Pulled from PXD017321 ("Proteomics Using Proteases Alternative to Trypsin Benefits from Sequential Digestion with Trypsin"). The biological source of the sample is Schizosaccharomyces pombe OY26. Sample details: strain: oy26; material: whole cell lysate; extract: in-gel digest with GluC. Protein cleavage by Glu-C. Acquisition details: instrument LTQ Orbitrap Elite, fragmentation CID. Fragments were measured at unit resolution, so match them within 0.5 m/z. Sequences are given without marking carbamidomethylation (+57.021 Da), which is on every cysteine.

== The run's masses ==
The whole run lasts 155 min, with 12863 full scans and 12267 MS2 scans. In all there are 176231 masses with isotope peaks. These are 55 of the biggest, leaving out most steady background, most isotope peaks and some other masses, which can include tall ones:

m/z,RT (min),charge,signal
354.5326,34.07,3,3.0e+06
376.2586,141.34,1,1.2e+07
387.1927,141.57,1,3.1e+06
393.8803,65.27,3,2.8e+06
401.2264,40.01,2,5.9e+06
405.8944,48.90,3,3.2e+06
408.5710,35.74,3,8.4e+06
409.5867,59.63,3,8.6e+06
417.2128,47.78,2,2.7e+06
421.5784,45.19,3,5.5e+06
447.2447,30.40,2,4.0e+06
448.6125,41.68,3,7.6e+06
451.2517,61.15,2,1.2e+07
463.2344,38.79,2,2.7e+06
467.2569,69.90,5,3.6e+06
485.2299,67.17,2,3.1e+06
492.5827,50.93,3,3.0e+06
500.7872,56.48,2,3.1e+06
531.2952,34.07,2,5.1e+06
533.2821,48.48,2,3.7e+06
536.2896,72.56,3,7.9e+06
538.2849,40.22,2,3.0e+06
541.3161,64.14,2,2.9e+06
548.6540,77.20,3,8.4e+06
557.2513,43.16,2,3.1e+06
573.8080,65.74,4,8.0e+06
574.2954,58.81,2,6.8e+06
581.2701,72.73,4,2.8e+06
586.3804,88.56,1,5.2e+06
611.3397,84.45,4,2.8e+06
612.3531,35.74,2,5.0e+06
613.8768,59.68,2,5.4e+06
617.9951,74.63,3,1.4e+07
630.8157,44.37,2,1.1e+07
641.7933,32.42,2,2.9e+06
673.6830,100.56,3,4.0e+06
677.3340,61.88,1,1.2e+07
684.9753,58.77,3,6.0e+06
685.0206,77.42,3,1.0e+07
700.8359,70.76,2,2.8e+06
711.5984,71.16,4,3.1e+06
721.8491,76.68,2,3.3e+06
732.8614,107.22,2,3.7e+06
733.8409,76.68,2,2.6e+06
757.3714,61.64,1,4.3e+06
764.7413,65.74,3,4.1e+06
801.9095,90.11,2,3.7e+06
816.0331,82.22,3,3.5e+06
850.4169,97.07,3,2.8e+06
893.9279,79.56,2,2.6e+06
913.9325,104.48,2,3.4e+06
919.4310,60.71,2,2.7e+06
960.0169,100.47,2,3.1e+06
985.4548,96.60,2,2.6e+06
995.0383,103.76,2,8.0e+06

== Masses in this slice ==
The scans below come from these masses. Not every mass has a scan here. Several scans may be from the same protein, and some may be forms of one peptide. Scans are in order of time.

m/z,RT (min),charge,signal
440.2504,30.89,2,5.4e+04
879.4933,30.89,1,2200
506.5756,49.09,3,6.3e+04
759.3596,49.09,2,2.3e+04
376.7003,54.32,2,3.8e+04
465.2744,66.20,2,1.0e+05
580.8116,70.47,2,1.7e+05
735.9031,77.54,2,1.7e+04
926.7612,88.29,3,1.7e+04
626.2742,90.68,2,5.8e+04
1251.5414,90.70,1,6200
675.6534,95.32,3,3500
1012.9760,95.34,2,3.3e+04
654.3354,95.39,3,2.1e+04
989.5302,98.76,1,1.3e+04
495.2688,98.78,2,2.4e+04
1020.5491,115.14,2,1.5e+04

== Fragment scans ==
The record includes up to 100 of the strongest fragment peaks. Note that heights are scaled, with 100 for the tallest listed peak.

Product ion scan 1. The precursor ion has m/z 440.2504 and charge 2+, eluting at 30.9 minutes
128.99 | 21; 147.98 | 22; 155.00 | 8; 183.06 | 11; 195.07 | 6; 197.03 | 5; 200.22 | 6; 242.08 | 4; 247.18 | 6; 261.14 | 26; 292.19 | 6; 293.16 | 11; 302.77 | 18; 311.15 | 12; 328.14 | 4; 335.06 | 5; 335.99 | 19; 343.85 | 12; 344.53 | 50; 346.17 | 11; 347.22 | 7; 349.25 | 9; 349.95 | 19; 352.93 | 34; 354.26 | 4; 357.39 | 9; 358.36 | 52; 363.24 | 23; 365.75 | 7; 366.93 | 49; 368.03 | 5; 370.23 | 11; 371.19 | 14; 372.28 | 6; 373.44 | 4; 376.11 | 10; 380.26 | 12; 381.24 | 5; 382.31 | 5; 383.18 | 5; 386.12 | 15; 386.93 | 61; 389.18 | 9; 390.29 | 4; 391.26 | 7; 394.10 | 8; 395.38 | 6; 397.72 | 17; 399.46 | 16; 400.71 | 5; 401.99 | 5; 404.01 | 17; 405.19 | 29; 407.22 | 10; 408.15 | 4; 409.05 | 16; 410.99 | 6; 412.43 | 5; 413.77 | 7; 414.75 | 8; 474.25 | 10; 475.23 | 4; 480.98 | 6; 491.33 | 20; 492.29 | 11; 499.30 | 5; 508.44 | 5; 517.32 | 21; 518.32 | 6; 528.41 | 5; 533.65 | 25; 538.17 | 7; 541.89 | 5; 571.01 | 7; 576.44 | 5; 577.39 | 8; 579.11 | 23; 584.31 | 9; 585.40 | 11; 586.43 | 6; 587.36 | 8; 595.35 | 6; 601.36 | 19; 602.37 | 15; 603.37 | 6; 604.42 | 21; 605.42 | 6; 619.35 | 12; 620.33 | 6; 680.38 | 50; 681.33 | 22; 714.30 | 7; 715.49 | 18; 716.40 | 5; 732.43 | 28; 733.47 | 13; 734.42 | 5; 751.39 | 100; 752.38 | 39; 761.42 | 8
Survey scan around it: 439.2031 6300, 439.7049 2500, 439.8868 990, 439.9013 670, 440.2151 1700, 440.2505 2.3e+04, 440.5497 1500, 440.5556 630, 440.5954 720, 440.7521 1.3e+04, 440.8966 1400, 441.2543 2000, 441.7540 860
Candidate peptides:
#1 KAYKQLE, high, 99%
Protein: Guanylate kinase (SPBC1198.05, Q9P6I5)
Interpreted peaks: y6 751.39, y5 680.38, b6++ 366.93, y6 isotope 752.38, b6 732.43, y2 261.14, b3 363.24, y5 isotope 681.33, y1 147.98, y4 517.32, b4 491.33, b5-H2O 601.36, y3-H2O 371.19, b6 isotope 733.47, b5 619.35, b2-NH3 183.06, b3-NH3 346.17, b4-NH3 474.25, y3 389.18, y4 isotope 518.32, b5 isotope 620.33, b2 200.22, y4-H2O 499.30, b4-NH3 isotope 475.23

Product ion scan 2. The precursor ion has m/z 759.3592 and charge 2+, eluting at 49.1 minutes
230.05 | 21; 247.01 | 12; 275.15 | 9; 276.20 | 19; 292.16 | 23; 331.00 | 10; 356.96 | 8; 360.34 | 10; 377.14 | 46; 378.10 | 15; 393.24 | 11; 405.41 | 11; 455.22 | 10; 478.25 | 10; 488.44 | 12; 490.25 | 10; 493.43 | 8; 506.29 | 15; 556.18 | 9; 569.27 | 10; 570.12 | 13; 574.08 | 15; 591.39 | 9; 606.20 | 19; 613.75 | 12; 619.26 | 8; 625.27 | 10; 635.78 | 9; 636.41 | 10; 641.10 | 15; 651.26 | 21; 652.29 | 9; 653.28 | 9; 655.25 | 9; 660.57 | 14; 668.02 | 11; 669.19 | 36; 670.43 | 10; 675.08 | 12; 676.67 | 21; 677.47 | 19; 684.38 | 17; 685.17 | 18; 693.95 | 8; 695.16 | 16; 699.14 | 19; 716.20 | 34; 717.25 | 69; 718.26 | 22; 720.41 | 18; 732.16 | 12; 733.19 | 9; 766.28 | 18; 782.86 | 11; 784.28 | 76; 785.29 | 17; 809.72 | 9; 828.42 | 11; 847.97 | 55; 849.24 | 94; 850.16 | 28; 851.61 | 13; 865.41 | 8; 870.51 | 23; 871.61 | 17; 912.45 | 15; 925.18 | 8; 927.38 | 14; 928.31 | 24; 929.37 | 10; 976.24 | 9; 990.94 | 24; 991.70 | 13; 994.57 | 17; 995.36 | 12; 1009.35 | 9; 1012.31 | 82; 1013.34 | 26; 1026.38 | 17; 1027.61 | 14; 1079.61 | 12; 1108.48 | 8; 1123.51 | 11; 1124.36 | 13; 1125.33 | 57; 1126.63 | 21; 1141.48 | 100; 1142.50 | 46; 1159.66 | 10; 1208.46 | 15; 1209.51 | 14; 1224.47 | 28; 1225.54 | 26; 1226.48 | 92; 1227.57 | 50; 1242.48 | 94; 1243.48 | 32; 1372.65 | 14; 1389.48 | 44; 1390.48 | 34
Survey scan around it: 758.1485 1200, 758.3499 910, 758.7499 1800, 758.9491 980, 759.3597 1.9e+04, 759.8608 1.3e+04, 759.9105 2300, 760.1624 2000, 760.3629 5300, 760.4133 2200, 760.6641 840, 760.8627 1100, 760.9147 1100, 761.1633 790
Candidate peptides:
#1 KYTLYDQNDTKE, high, 99%
Protein: Probable proteasome subunit alpha type-6 (SPAC6G10.04c, O14250)
Interpreted peaks: b9 1141.48, y7 849.24, b10 1242.48, y10 1226.48, y8 1012.31, b6 784.28, y6-NH3 717.25, y9 1125.33, y10 isotope 1227.57, y3 377.14, b9 isotope 1142.50, y11 1389.48, b5 669.19, y11 isotope 1390.48, b10 isotope 1243.48, y7 isotope 850.16, b10-H2O 1224.47, y8 isotope 1013.34, b10-H2O isotope 1225.54, b2 292.16, y6-NH3 isotope 718.26, b5-H2O 651.26, y2 276.20, y5 606.20, b6-H2O 766.28, b8 1026.38, b6 isotope 785.29, y3 isotope 378.10, y10-H2O 1208.46, b4 506.29, y10-H2O isotope 1209.51, b9-NH3 1124.36, y10++ 613.75, b3 393.24, a4 478.25, b8-NH3 1009.35

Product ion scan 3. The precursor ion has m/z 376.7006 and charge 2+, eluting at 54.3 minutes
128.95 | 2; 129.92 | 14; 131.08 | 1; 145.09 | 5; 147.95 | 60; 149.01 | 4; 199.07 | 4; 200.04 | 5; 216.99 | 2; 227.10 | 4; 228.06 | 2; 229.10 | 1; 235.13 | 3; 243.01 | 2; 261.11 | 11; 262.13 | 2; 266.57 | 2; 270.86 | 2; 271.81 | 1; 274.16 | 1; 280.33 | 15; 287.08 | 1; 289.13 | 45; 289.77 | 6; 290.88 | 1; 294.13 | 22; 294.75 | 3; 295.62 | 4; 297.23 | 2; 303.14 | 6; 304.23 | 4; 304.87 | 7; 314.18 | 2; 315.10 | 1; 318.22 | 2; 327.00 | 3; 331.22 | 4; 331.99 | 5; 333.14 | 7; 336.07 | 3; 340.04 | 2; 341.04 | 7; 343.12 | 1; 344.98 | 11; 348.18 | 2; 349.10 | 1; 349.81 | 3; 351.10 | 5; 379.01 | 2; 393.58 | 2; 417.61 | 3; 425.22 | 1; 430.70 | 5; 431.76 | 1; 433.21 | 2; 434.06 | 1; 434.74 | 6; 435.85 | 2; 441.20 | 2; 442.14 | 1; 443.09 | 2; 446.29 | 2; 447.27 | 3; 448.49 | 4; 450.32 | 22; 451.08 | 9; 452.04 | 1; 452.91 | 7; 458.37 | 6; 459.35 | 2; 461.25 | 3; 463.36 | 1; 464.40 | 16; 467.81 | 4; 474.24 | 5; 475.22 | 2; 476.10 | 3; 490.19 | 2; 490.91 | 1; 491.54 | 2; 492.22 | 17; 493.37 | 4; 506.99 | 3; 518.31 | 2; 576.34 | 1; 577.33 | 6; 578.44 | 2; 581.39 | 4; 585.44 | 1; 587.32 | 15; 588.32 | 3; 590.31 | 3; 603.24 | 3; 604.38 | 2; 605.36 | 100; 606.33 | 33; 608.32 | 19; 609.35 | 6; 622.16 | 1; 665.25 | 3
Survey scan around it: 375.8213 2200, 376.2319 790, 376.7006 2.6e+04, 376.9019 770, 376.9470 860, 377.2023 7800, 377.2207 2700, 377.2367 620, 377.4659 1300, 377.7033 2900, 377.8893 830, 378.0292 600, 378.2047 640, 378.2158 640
Candidate peptides:
#1 SGPHLLE, medium, 75%
Protein: Probable proteasome subunit alpha type-6 (SPAC6G10.04c, O14250), if the peptide is right
Interpreted peaks: b6 605.36, y1 147.95, b6 isotope 606.33, y5 608.32, b5 492.22, b6-H2O 587.32, y2 261.11, y5 isotope 609.35, b2 145.09, b5-H2O 474.24, b5 isotope 493.37, b6-H2O isotope 588.32, y5-H2O 590.31, y6 665.25, b5-H2O isotope 475.22

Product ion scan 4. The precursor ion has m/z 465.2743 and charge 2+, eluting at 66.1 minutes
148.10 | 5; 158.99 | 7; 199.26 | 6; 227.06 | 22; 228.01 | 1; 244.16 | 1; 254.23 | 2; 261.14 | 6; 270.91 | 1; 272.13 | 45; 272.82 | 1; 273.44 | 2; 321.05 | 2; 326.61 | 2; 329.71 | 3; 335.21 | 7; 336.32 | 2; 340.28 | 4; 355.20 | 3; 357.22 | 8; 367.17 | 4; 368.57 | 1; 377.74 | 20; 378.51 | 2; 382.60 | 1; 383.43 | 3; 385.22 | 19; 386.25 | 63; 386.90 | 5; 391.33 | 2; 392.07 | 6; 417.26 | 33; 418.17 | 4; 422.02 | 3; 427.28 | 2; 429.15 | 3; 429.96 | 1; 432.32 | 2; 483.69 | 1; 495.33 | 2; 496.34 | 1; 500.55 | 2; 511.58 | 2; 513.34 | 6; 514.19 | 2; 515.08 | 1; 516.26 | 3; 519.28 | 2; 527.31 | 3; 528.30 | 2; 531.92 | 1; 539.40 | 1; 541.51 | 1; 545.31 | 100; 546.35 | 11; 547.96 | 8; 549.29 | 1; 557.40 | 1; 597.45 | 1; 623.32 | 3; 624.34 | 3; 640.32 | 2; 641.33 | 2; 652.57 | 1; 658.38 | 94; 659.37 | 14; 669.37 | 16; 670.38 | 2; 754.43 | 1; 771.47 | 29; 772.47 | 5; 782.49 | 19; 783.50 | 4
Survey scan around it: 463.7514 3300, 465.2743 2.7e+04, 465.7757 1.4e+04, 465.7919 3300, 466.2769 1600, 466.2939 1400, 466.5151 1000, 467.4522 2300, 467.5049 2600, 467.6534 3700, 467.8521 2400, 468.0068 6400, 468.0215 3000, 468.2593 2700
Candidate peptides:
#1 SAILQRLE, high, 99%
Protein: Guanylate kinase (SPBC1198.05, Q9P6I5)
Interpreted peaks: y4 545.31, y5 658.38, y6++ 386.25, b3 272.13, y3 417.26, y6 771.47, b4 385.22, b7 782.49, b6 669.37, y5 isotope 659.37, y4 isotope 546.35, a4 357.22, b2 158.99, y2 261.14, b5 513.34, y1 148.10, y6 isotope 772.47, y3 isotope 418.17, b7 isotope 783.50, b4-H2O 367.17, y5++ 329.71, y4-H2O 527.31, b3-H2O 254.23, b6 isotope 670.38, b5 isotope 514.19

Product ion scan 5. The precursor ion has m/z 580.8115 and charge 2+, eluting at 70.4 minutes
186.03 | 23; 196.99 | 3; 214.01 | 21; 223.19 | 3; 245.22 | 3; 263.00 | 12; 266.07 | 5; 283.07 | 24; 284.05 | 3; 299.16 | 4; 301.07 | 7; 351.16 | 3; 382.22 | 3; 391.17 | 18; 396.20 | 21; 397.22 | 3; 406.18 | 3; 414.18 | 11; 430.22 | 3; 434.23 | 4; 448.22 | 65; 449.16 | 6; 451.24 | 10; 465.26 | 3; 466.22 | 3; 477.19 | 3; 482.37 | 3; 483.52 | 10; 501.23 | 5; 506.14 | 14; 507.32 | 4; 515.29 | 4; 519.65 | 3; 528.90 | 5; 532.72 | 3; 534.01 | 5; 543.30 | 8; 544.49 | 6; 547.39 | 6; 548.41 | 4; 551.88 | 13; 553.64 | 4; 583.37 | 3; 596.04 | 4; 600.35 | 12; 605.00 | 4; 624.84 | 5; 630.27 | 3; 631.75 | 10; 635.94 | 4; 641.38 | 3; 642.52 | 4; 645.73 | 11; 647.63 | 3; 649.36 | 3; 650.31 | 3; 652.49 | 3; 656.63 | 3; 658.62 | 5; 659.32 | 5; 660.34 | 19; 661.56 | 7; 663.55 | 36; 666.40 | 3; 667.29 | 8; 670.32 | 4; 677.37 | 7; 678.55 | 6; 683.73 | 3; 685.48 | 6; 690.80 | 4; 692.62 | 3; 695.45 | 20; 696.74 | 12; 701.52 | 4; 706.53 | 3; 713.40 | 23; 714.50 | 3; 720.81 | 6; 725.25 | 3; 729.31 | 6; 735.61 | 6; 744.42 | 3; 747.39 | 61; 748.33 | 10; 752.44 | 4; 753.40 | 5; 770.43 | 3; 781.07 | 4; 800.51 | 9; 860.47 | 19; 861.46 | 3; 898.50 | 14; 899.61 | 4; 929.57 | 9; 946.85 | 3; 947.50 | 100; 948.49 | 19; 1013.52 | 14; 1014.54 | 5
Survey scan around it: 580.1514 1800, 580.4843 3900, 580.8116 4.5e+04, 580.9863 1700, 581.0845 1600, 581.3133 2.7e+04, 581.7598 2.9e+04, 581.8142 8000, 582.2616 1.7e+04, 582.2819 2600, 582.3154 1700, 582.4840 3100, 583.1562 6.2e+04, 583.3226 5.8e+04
Candidate peptides:
#1 NVSISVIGKDE, high, 99%
Protein: Probable proteasome subunit alpha type-6 (SPAC6G10.04c, O14250)
Interpreted peaks: y9 947.50, y4 448.22, y7 747.39, b3-H2O 283.07, a2 186.03, b7 713.40, b4-H2O 396.20, b2 214.01, b7-H2O 695.45, y6 660.34, y8 860.47, y9 isotope 948.49, y3 391.17, b10 1013.52, b9 898.50, y2 263.00, b6 600.35, b4 414.18, y7 isotope 748.33, y9-H2O 929.57, y5-H2O 543.30, b3 301.07, y4 isotope 449.16, y7-H2O 729.31, b5 501.23, b8-NH3 753.40, b10 isotope 1014.54, b8-H2O 752.44, b9 isotope 899.61, b8 770.43, b7 isotope 714.50, y4-H2O 430.22, y8 isotope 861.46, b2-NH3 196.99, b6-NH3 583.37

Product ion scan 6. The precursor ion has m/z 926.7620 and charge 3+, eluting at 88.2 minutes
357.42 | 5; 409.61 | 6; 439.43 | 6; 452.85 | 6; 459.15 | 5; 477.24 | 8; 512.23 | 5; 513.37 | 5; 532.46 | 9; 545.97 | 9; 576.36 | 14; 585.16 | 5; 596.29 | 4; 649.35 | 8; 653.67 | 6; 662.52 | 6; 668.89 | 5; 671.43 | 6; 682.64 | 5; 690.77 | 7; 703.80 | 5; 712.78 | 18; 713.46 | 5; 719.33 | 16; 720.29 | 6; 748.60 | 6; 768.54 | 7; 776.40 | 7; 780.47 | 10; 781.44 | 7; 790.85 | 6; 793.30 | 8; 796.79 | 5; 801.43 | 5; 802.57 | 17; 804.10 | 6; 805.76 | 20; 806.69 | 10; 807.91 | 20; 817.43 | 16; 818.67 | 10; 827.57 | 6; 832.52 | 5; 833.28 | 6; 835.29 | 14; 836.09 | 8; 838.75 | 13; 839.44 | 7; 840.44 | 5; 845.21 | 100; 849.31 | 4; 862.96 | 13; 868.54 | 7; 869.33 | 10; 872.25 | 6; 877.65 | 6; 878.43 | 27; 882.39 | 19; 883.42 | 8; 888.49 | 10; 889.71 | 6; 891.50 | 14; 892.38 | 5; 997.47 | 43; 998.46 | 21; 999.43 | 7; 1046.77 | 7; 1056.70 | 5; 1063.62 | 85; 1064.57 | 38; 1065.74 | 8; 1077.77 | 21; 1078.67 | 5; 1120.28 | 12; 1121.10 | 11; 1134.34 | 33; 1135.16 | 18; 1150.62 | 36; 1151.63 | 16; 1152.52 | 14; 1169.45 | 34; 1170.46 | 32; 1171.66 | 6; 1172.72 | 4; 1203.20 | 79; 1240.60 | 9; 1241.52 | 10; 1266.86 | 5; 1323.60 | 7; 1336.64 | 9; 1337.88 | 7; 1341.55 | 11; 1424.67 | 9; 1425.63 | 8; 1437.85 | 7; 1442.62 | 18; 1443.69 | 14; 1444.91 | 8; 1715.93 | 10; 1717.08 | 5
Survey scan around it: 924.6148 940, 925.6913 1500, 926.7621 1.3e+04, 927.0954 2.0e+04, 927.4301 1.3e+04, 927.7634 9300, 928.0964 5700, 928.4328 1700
Candidate peptides:
#1 [Acetyl]-MFRNQYDGDATTWSPQGRLHQVE, high, 99%
Protein: Probable proteasome subunit alpha type-6 (SPAC6G10.04c, O14250)
Interpreted peaks: b21+++ 845.21, y9 1063.62, b7 997.47, y9 isotope 1064.57, y10 1150.62, b9 1169.45, b19++ 1134.34, b9 isotope 1170.46, b18++ 1077.77, b7 isotope 998.46, y14++ or b13-H2O++ 805.76, b6 882.39, b12 1442.62, b12-H2O++ or b18-H2O+++ 712.78, b5 719.33, y16++ 891.50, b12 isotope 1443.69, y15++ 862.96, b11 1341.55, y22+++ 869.33, y9++ 532.46, y11 1336.64, b10 1240.60, b6 isotope 883.42, b3 477.24, y12 1437.85, b11-H2O 1323.60, b11++ 671.43, b5 isotope 720.29, b3-H2O 459.15, y11++ 668.89, y4 512.23

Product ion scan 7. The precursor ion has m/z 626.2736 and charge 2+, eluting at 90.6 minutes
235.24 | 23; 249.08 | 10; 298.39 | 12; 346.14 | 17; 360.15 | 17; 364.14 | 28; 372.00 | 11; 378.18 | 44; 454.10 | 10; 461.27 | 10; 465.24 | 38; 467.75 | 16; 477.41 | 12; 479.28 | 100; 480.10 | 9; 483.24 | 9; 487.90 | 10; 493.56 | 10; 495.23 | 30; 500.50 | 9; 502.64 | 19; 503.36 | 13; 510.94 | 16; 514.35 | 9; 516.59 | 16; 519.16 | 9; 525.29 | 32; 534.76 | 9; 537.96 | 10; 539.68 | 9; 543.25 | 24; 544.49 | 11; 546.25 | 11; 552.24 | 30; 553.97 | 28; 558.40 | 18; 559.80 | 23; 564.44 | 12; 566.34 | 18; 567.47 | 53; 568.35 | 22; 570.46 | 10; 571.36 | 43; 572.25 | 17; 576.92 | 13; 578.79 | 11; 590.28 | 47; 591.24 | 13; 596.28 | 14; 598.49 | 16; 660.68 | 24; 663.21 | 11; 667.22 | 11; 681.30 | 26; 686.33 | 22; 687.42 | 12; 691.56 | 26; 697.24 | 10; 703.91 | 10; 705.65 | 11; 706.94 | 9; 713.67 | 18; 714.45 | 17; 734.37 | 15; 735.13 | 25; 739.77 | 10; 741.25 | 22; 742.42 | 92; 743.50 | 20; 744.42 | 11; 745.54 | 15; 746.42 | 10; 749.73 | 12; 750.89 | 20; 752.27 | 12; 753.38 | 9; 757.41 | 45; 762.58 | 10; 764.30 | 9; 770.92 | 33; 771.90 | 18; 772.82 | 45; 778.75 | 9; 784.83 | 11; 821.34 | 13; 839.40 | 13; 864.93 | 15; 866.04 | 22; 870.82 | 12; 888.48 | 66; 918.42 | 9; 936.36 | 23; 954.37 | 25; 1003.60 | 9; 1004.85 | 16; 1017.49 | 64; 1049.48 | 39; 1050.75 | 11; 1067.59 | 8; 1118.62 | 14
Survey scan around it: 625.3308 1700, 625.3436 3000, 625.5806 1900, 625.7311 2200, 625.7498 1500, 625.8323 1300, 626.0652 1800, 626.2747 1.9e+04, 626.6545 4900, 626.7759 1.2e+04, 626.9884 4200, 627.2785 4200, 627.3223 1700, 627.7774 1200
Candidate peptides:
#1 AILDSADAMETD, high, 99%
Protein: Probable proteasome subunit alpha type-6 (SPAC6G10.04c, O14250)
Interpreted peaks: b9 888.48, b10 1017.49, b8 757.41, b6 571.36, y4 495.23, y3 364.14, y6 681.30, y9 954.37, y9-H2O 936.36, y2 235.24, b7 686.33, y5 566.34, b6 isotope 572.25, y3-H2O 346.14, b11 1118.62, y8 839.40, y8-H2O 821.34, b7 isotope 687.42, b3 298.39, y7 752.27, y10 1067.59

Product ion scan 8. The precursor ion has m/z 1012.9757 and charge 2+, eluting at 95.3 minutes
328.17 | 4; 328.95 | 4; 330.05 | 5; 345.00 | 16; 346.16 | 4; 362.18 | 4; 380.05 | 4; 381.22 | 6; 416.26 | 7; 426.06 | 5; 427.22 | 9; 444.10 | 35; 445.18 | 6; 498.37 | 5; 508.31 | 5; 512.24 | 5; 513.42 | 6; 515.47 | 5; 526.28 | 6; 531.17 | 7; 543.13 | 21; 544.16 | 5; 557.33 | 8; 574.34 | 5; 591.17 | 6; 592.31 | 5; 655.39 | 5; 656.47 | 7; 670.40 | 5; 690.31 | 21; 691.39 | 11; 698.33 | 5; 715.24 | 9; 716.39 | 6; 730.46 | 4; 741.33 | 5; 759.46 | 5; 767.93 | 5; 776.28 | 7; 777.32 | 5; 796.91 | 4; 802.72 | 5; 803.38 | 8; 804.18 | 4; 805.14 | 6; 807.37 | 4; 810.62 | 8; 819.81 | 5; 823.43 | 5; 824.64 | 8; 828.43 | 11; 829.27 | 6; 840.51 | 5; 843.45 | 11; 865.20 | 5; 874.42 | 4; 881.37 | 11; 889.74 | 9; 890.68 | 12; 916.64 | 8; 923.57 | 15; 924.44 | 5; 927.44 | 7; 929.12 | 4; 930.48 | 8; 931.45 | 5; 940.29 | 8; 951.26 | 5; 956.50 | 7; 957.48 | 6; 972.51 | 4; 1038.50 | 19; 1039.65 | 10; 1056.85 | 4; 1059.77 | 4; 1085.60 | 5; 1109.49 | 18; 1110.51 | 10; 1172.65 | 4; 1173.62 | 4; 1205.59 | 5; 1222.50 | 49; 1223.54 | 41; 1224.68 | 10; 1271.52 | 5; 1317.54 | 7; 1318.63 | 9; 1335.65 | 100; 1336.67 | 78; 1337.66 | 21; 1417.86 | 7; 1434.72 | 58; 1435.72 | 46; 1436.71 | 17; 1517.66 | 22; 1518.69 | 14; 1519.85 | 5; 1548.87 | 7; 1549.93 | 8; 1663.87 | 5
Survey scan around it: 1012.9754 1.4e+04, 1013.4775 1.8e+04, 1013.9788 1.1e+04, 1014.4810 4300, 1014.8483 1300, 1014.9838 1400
Candidate peptides:
#1 YSEKPGNFDALIVNDDVE, high, 99%
Protein: Guanylate kinase (SPBC1198.05, Q9P6I5)
Interpreted peaks: b12 1335.65, b12 isotope 1336.67, b13 1434.72, b11 1222.50, b13 isotope 1435.72, b11 isotope 1223.54, y14 1517.66, y6 690.31, b9 1038.50, b10 1109.49, b8 923.57, y14 isotope 1518.69, y6 isotope 691.39, b9 isotope 1039.65, b10 isotope 1110.51, b12-NH3 1318.63, y8 916.64, b17-H2O++ 930.48, y7 803.38, b14 isotope 1549.93, b14 1548.87, b7 776.28, y5 591.17, b4 508.31, b7-NH3 759.46, b11-NH3 1205.59, b8 isotope 924.44, b15 1663.87, y10-NH3 1085.60, b3 380.05, y7 isotope 804.18

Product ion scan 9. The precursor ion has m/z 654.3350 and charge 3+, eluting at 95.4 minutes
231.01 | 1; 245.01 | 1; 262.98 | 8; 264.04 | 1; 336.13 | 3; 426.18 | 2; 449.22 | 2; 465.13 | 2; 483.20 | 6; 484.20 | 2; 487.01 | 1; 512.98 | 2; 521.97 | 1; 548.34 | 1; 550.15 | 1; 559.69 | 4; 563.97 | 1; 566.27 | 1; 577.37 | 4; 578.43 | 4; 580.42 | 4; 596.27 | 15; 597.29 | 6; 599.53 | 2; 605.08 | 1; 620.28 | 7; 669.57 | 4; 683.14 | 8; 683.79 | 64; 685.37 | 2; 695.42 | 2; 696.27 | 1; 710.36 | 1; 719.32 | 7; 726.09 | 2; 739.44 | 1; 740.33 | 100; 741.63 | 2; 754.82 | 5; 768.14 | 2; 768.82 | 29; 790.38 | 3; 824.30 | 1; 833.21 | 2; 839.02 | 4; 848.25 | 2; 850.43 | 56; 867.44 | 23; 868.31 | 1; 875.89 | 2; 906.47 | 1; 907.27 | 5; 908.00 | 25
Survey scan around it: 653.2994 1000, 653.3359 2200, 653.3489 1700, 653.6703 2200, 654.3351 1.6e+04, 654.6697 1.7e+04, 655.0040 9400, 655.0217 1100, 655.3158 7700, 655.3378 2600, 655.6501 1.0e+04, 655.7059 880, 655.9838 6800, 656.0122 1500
Candidate peptides:
#1 YGRRPYGVGFLVIGYDE, high, 99%
Protein: Probable proteasome subunit alpha type-6 (SPAC6G10.04c, O14250)
Interpreted peaks: b13++ 740.33, b12++ 683.79, b7 850.43, b14++ 768.82, y5 596.27, y2 262.98, y5 isotope 597.29, y4 483.20, b10++ 577.37, y7-H2O 790.38, y3 426.18, y4-H2O 465.13, y4 isotope 484.20

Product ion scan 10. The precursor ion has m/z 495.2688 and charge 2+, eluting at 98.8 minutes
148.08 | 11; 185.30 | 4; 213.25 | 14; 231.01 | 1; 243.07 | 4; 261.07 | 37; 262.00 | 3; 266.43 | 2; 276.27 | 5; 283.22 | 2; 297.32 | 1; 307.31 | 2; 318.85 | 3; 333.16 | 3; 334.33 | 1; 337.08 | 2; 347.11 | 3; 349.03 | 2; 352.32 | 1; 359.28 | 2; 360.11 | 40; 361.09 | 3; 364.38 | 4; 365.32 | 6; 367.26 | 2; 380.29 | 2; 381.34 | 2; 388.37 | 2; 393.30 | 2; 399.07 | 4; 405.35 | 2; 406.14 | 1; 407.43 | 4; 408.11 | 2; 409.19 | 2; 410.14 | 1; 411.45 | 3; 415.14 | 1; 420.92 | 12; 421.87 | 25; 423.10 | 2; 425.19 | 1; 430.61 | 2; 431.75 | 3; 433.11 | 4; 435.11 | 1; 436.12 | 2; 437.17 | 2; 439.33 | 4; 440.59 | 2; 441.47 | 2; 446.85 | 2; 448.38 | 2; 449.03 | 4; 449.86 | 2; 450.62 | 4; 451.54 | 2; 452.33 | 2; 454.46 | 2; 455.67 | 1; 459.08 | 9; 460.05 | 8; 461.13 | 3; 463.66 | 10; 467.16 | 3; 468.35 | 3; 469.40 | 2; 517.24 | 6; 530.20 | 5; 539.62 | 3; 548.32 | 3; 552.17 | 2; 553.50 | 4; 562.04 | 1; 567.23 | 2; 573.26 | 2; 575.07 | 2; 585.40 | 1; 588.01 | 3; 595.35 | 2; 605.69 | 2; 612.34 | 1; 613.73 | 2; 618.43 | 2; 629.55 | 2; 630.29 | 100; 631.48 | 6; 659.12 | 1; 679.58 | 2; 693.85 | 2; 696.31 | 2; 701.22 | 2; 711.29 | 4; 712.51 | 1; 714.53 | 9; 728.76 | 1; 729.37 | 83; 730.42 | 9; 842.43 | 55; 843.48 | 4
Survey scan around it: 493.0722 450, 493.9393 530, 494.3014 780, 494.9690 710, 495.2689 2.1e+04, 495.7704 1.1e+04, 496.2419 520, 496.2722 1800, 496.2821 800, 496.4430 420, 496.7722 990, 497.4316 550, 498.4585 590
Candidate peptides:
#1 FQPSGLVLE, high, 98%
Protein: Probable proteasome subunit alpha type-6 (SPAC6G10.04c, O14250)
Interpreted peaks: b6 630.29, b7 729.37, y8 842.43, y3 360.11, y2 261.07, y1 148.08, b7 isotope 730.42, y7 714.53, b6 isotope 631.48, b5 517.24, y5 530.20, y2-H2O 243.07, y8 isotope 843.48, b7-H2O 711.29, y3 isotope 361.09

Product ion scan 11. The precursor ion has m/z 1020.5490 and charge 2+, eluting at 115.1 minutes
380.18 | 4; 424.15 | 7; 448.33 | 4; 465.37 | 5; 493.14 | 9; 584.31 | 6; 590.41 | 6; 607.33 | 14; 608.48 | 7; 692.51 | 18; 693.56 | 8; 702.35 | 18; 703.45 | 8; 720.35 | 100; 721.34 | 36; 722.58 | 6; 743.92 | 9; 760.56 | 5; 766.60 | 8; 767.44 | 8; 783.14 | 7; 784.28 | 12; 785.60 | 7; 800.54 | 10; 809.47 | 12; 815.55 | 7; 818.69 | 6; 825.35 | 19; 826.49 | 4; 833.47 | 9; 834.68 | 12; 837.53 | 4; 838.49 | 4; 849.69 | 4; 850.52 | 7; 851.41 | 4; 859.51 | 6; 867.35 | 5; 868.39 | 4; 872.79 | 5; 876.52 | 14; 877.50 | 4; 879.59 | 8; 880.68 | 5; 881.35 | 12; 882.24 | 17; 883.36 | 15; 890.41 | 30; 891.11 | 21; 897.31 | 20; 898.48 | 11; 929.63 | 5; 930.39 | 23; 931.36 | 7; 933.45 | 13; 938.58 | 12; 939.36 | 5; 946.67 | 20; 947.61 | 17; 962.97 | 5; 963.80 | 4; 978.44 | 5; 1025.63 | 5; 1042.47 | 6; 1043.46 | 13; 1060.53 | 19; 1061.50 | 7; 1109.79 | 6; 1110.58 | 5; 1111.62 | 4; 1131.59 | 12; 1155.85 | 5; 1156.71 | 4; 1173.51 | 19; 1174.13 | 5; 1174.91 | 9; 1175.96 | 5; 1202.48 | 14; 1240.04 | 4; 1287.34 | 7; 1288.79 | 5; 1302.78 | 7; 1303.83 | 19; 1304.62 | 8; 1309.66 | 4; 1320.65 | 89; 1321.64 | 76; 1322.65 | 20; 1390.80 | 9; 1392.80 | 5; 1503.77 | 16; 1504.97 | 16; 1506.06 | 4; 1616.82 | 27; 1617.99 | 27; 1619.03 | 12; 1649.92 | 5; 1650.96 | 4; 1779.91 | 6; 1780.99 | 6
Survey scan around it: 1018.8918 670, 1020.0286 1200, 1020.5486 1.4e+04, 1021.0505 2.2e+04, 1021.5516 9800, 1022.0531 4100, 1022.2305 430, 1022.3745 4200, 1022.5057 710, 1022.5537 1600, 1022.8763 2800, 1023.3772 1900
Candidate peptides:
#1 KVYSEIPLSNATSLLYLE, high, 99%
Protein: 26S proteasome regulatory subunit rpn12 (rpn12, P50524)
Interpreted peaks: b6 720.35, y12 1320.65, y12 isotope 1321.64, b6 isotope 721.34, b16++ 890.41, b15 1616.82, b15 isotope 1617.99, b8 930.39, b6-H2O 702.35, b14 1503.77, b11 1202.48, b5 607.33, b10 1131.59, b13 1390.80, b6-H2O isotope 703.45, y3 424.15, b8 isotope 931.36, b5 isotope 608.48, b16 isotope 1780.99, b16 1779.91, y15 1649.92, y15 isotope 1650.96

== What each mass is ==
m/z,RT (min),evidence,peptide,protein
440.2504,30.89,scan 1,KAYKQLE,SPBC1198.05
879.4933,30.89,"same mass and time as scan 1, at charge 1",KAYKQLE,SPBC1198.05
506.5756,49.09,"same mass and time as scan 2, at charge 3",KYTLYDQNDTKE,SPAC6G10.04c
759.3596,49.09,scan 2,KYTLYDQNDTKE,SPAC6G10.04c
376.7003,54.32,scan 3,SGPHLLE (uncertain),"SPAC6G10.04c, if the peptide is right"
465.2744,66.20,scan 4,SAILQRLE,SPBC1198.05
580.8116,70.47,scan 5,NVSISVIGKDE,SPAC6G10.04c
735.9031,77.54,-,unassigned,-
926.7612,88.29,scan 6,[Acetyl]-MFRNQYDGDATTWSPQGRLHQVE,SPAC6G10.04c
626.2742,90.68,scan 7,AILDSADAMETD,SPAC6G10.04c
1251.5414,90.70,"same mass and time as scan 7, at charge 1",AILDSADAMETD,SPAC6G10.04c
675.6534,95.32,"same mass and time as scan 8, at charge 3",YSEKPGNFDALIVNDDVE,SPBC1198.05
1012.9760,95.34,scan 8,YSEKPGNFDALIVNDDVE,SPBC1198.05
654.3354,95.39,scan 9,YGRRPYGVGFLVIGYDE,SPAC6G10.04c
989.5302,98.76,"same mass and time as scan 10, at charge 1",FQPSGLVLE,SPAC6G10.04c
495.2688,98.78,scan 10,FQPSGLVLE,SPAC6G10.04c
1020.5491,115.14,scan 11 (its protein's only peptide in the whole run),KVYSEIPLSNATSLLYLE,rpn12 (rests on one peptide)

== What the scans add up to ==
- Scans 1, 4 and 8: 3 peptides of Guanylate kinase (SPBC1198.05, Q9P6I5). These scans cover residues 157-164 and 172-196 of its 202 residues.
- Scans 2, 5, 6, 7, 9 and 10: 6 peptides of Probable proteasome subunit alpha type-6 (SPAC6G10.04c, O14250). These scans cover residues 1-23, 123-139, 147-155, 209-231 and 261-272 of its 272 residues. Scan 3 may belong here too.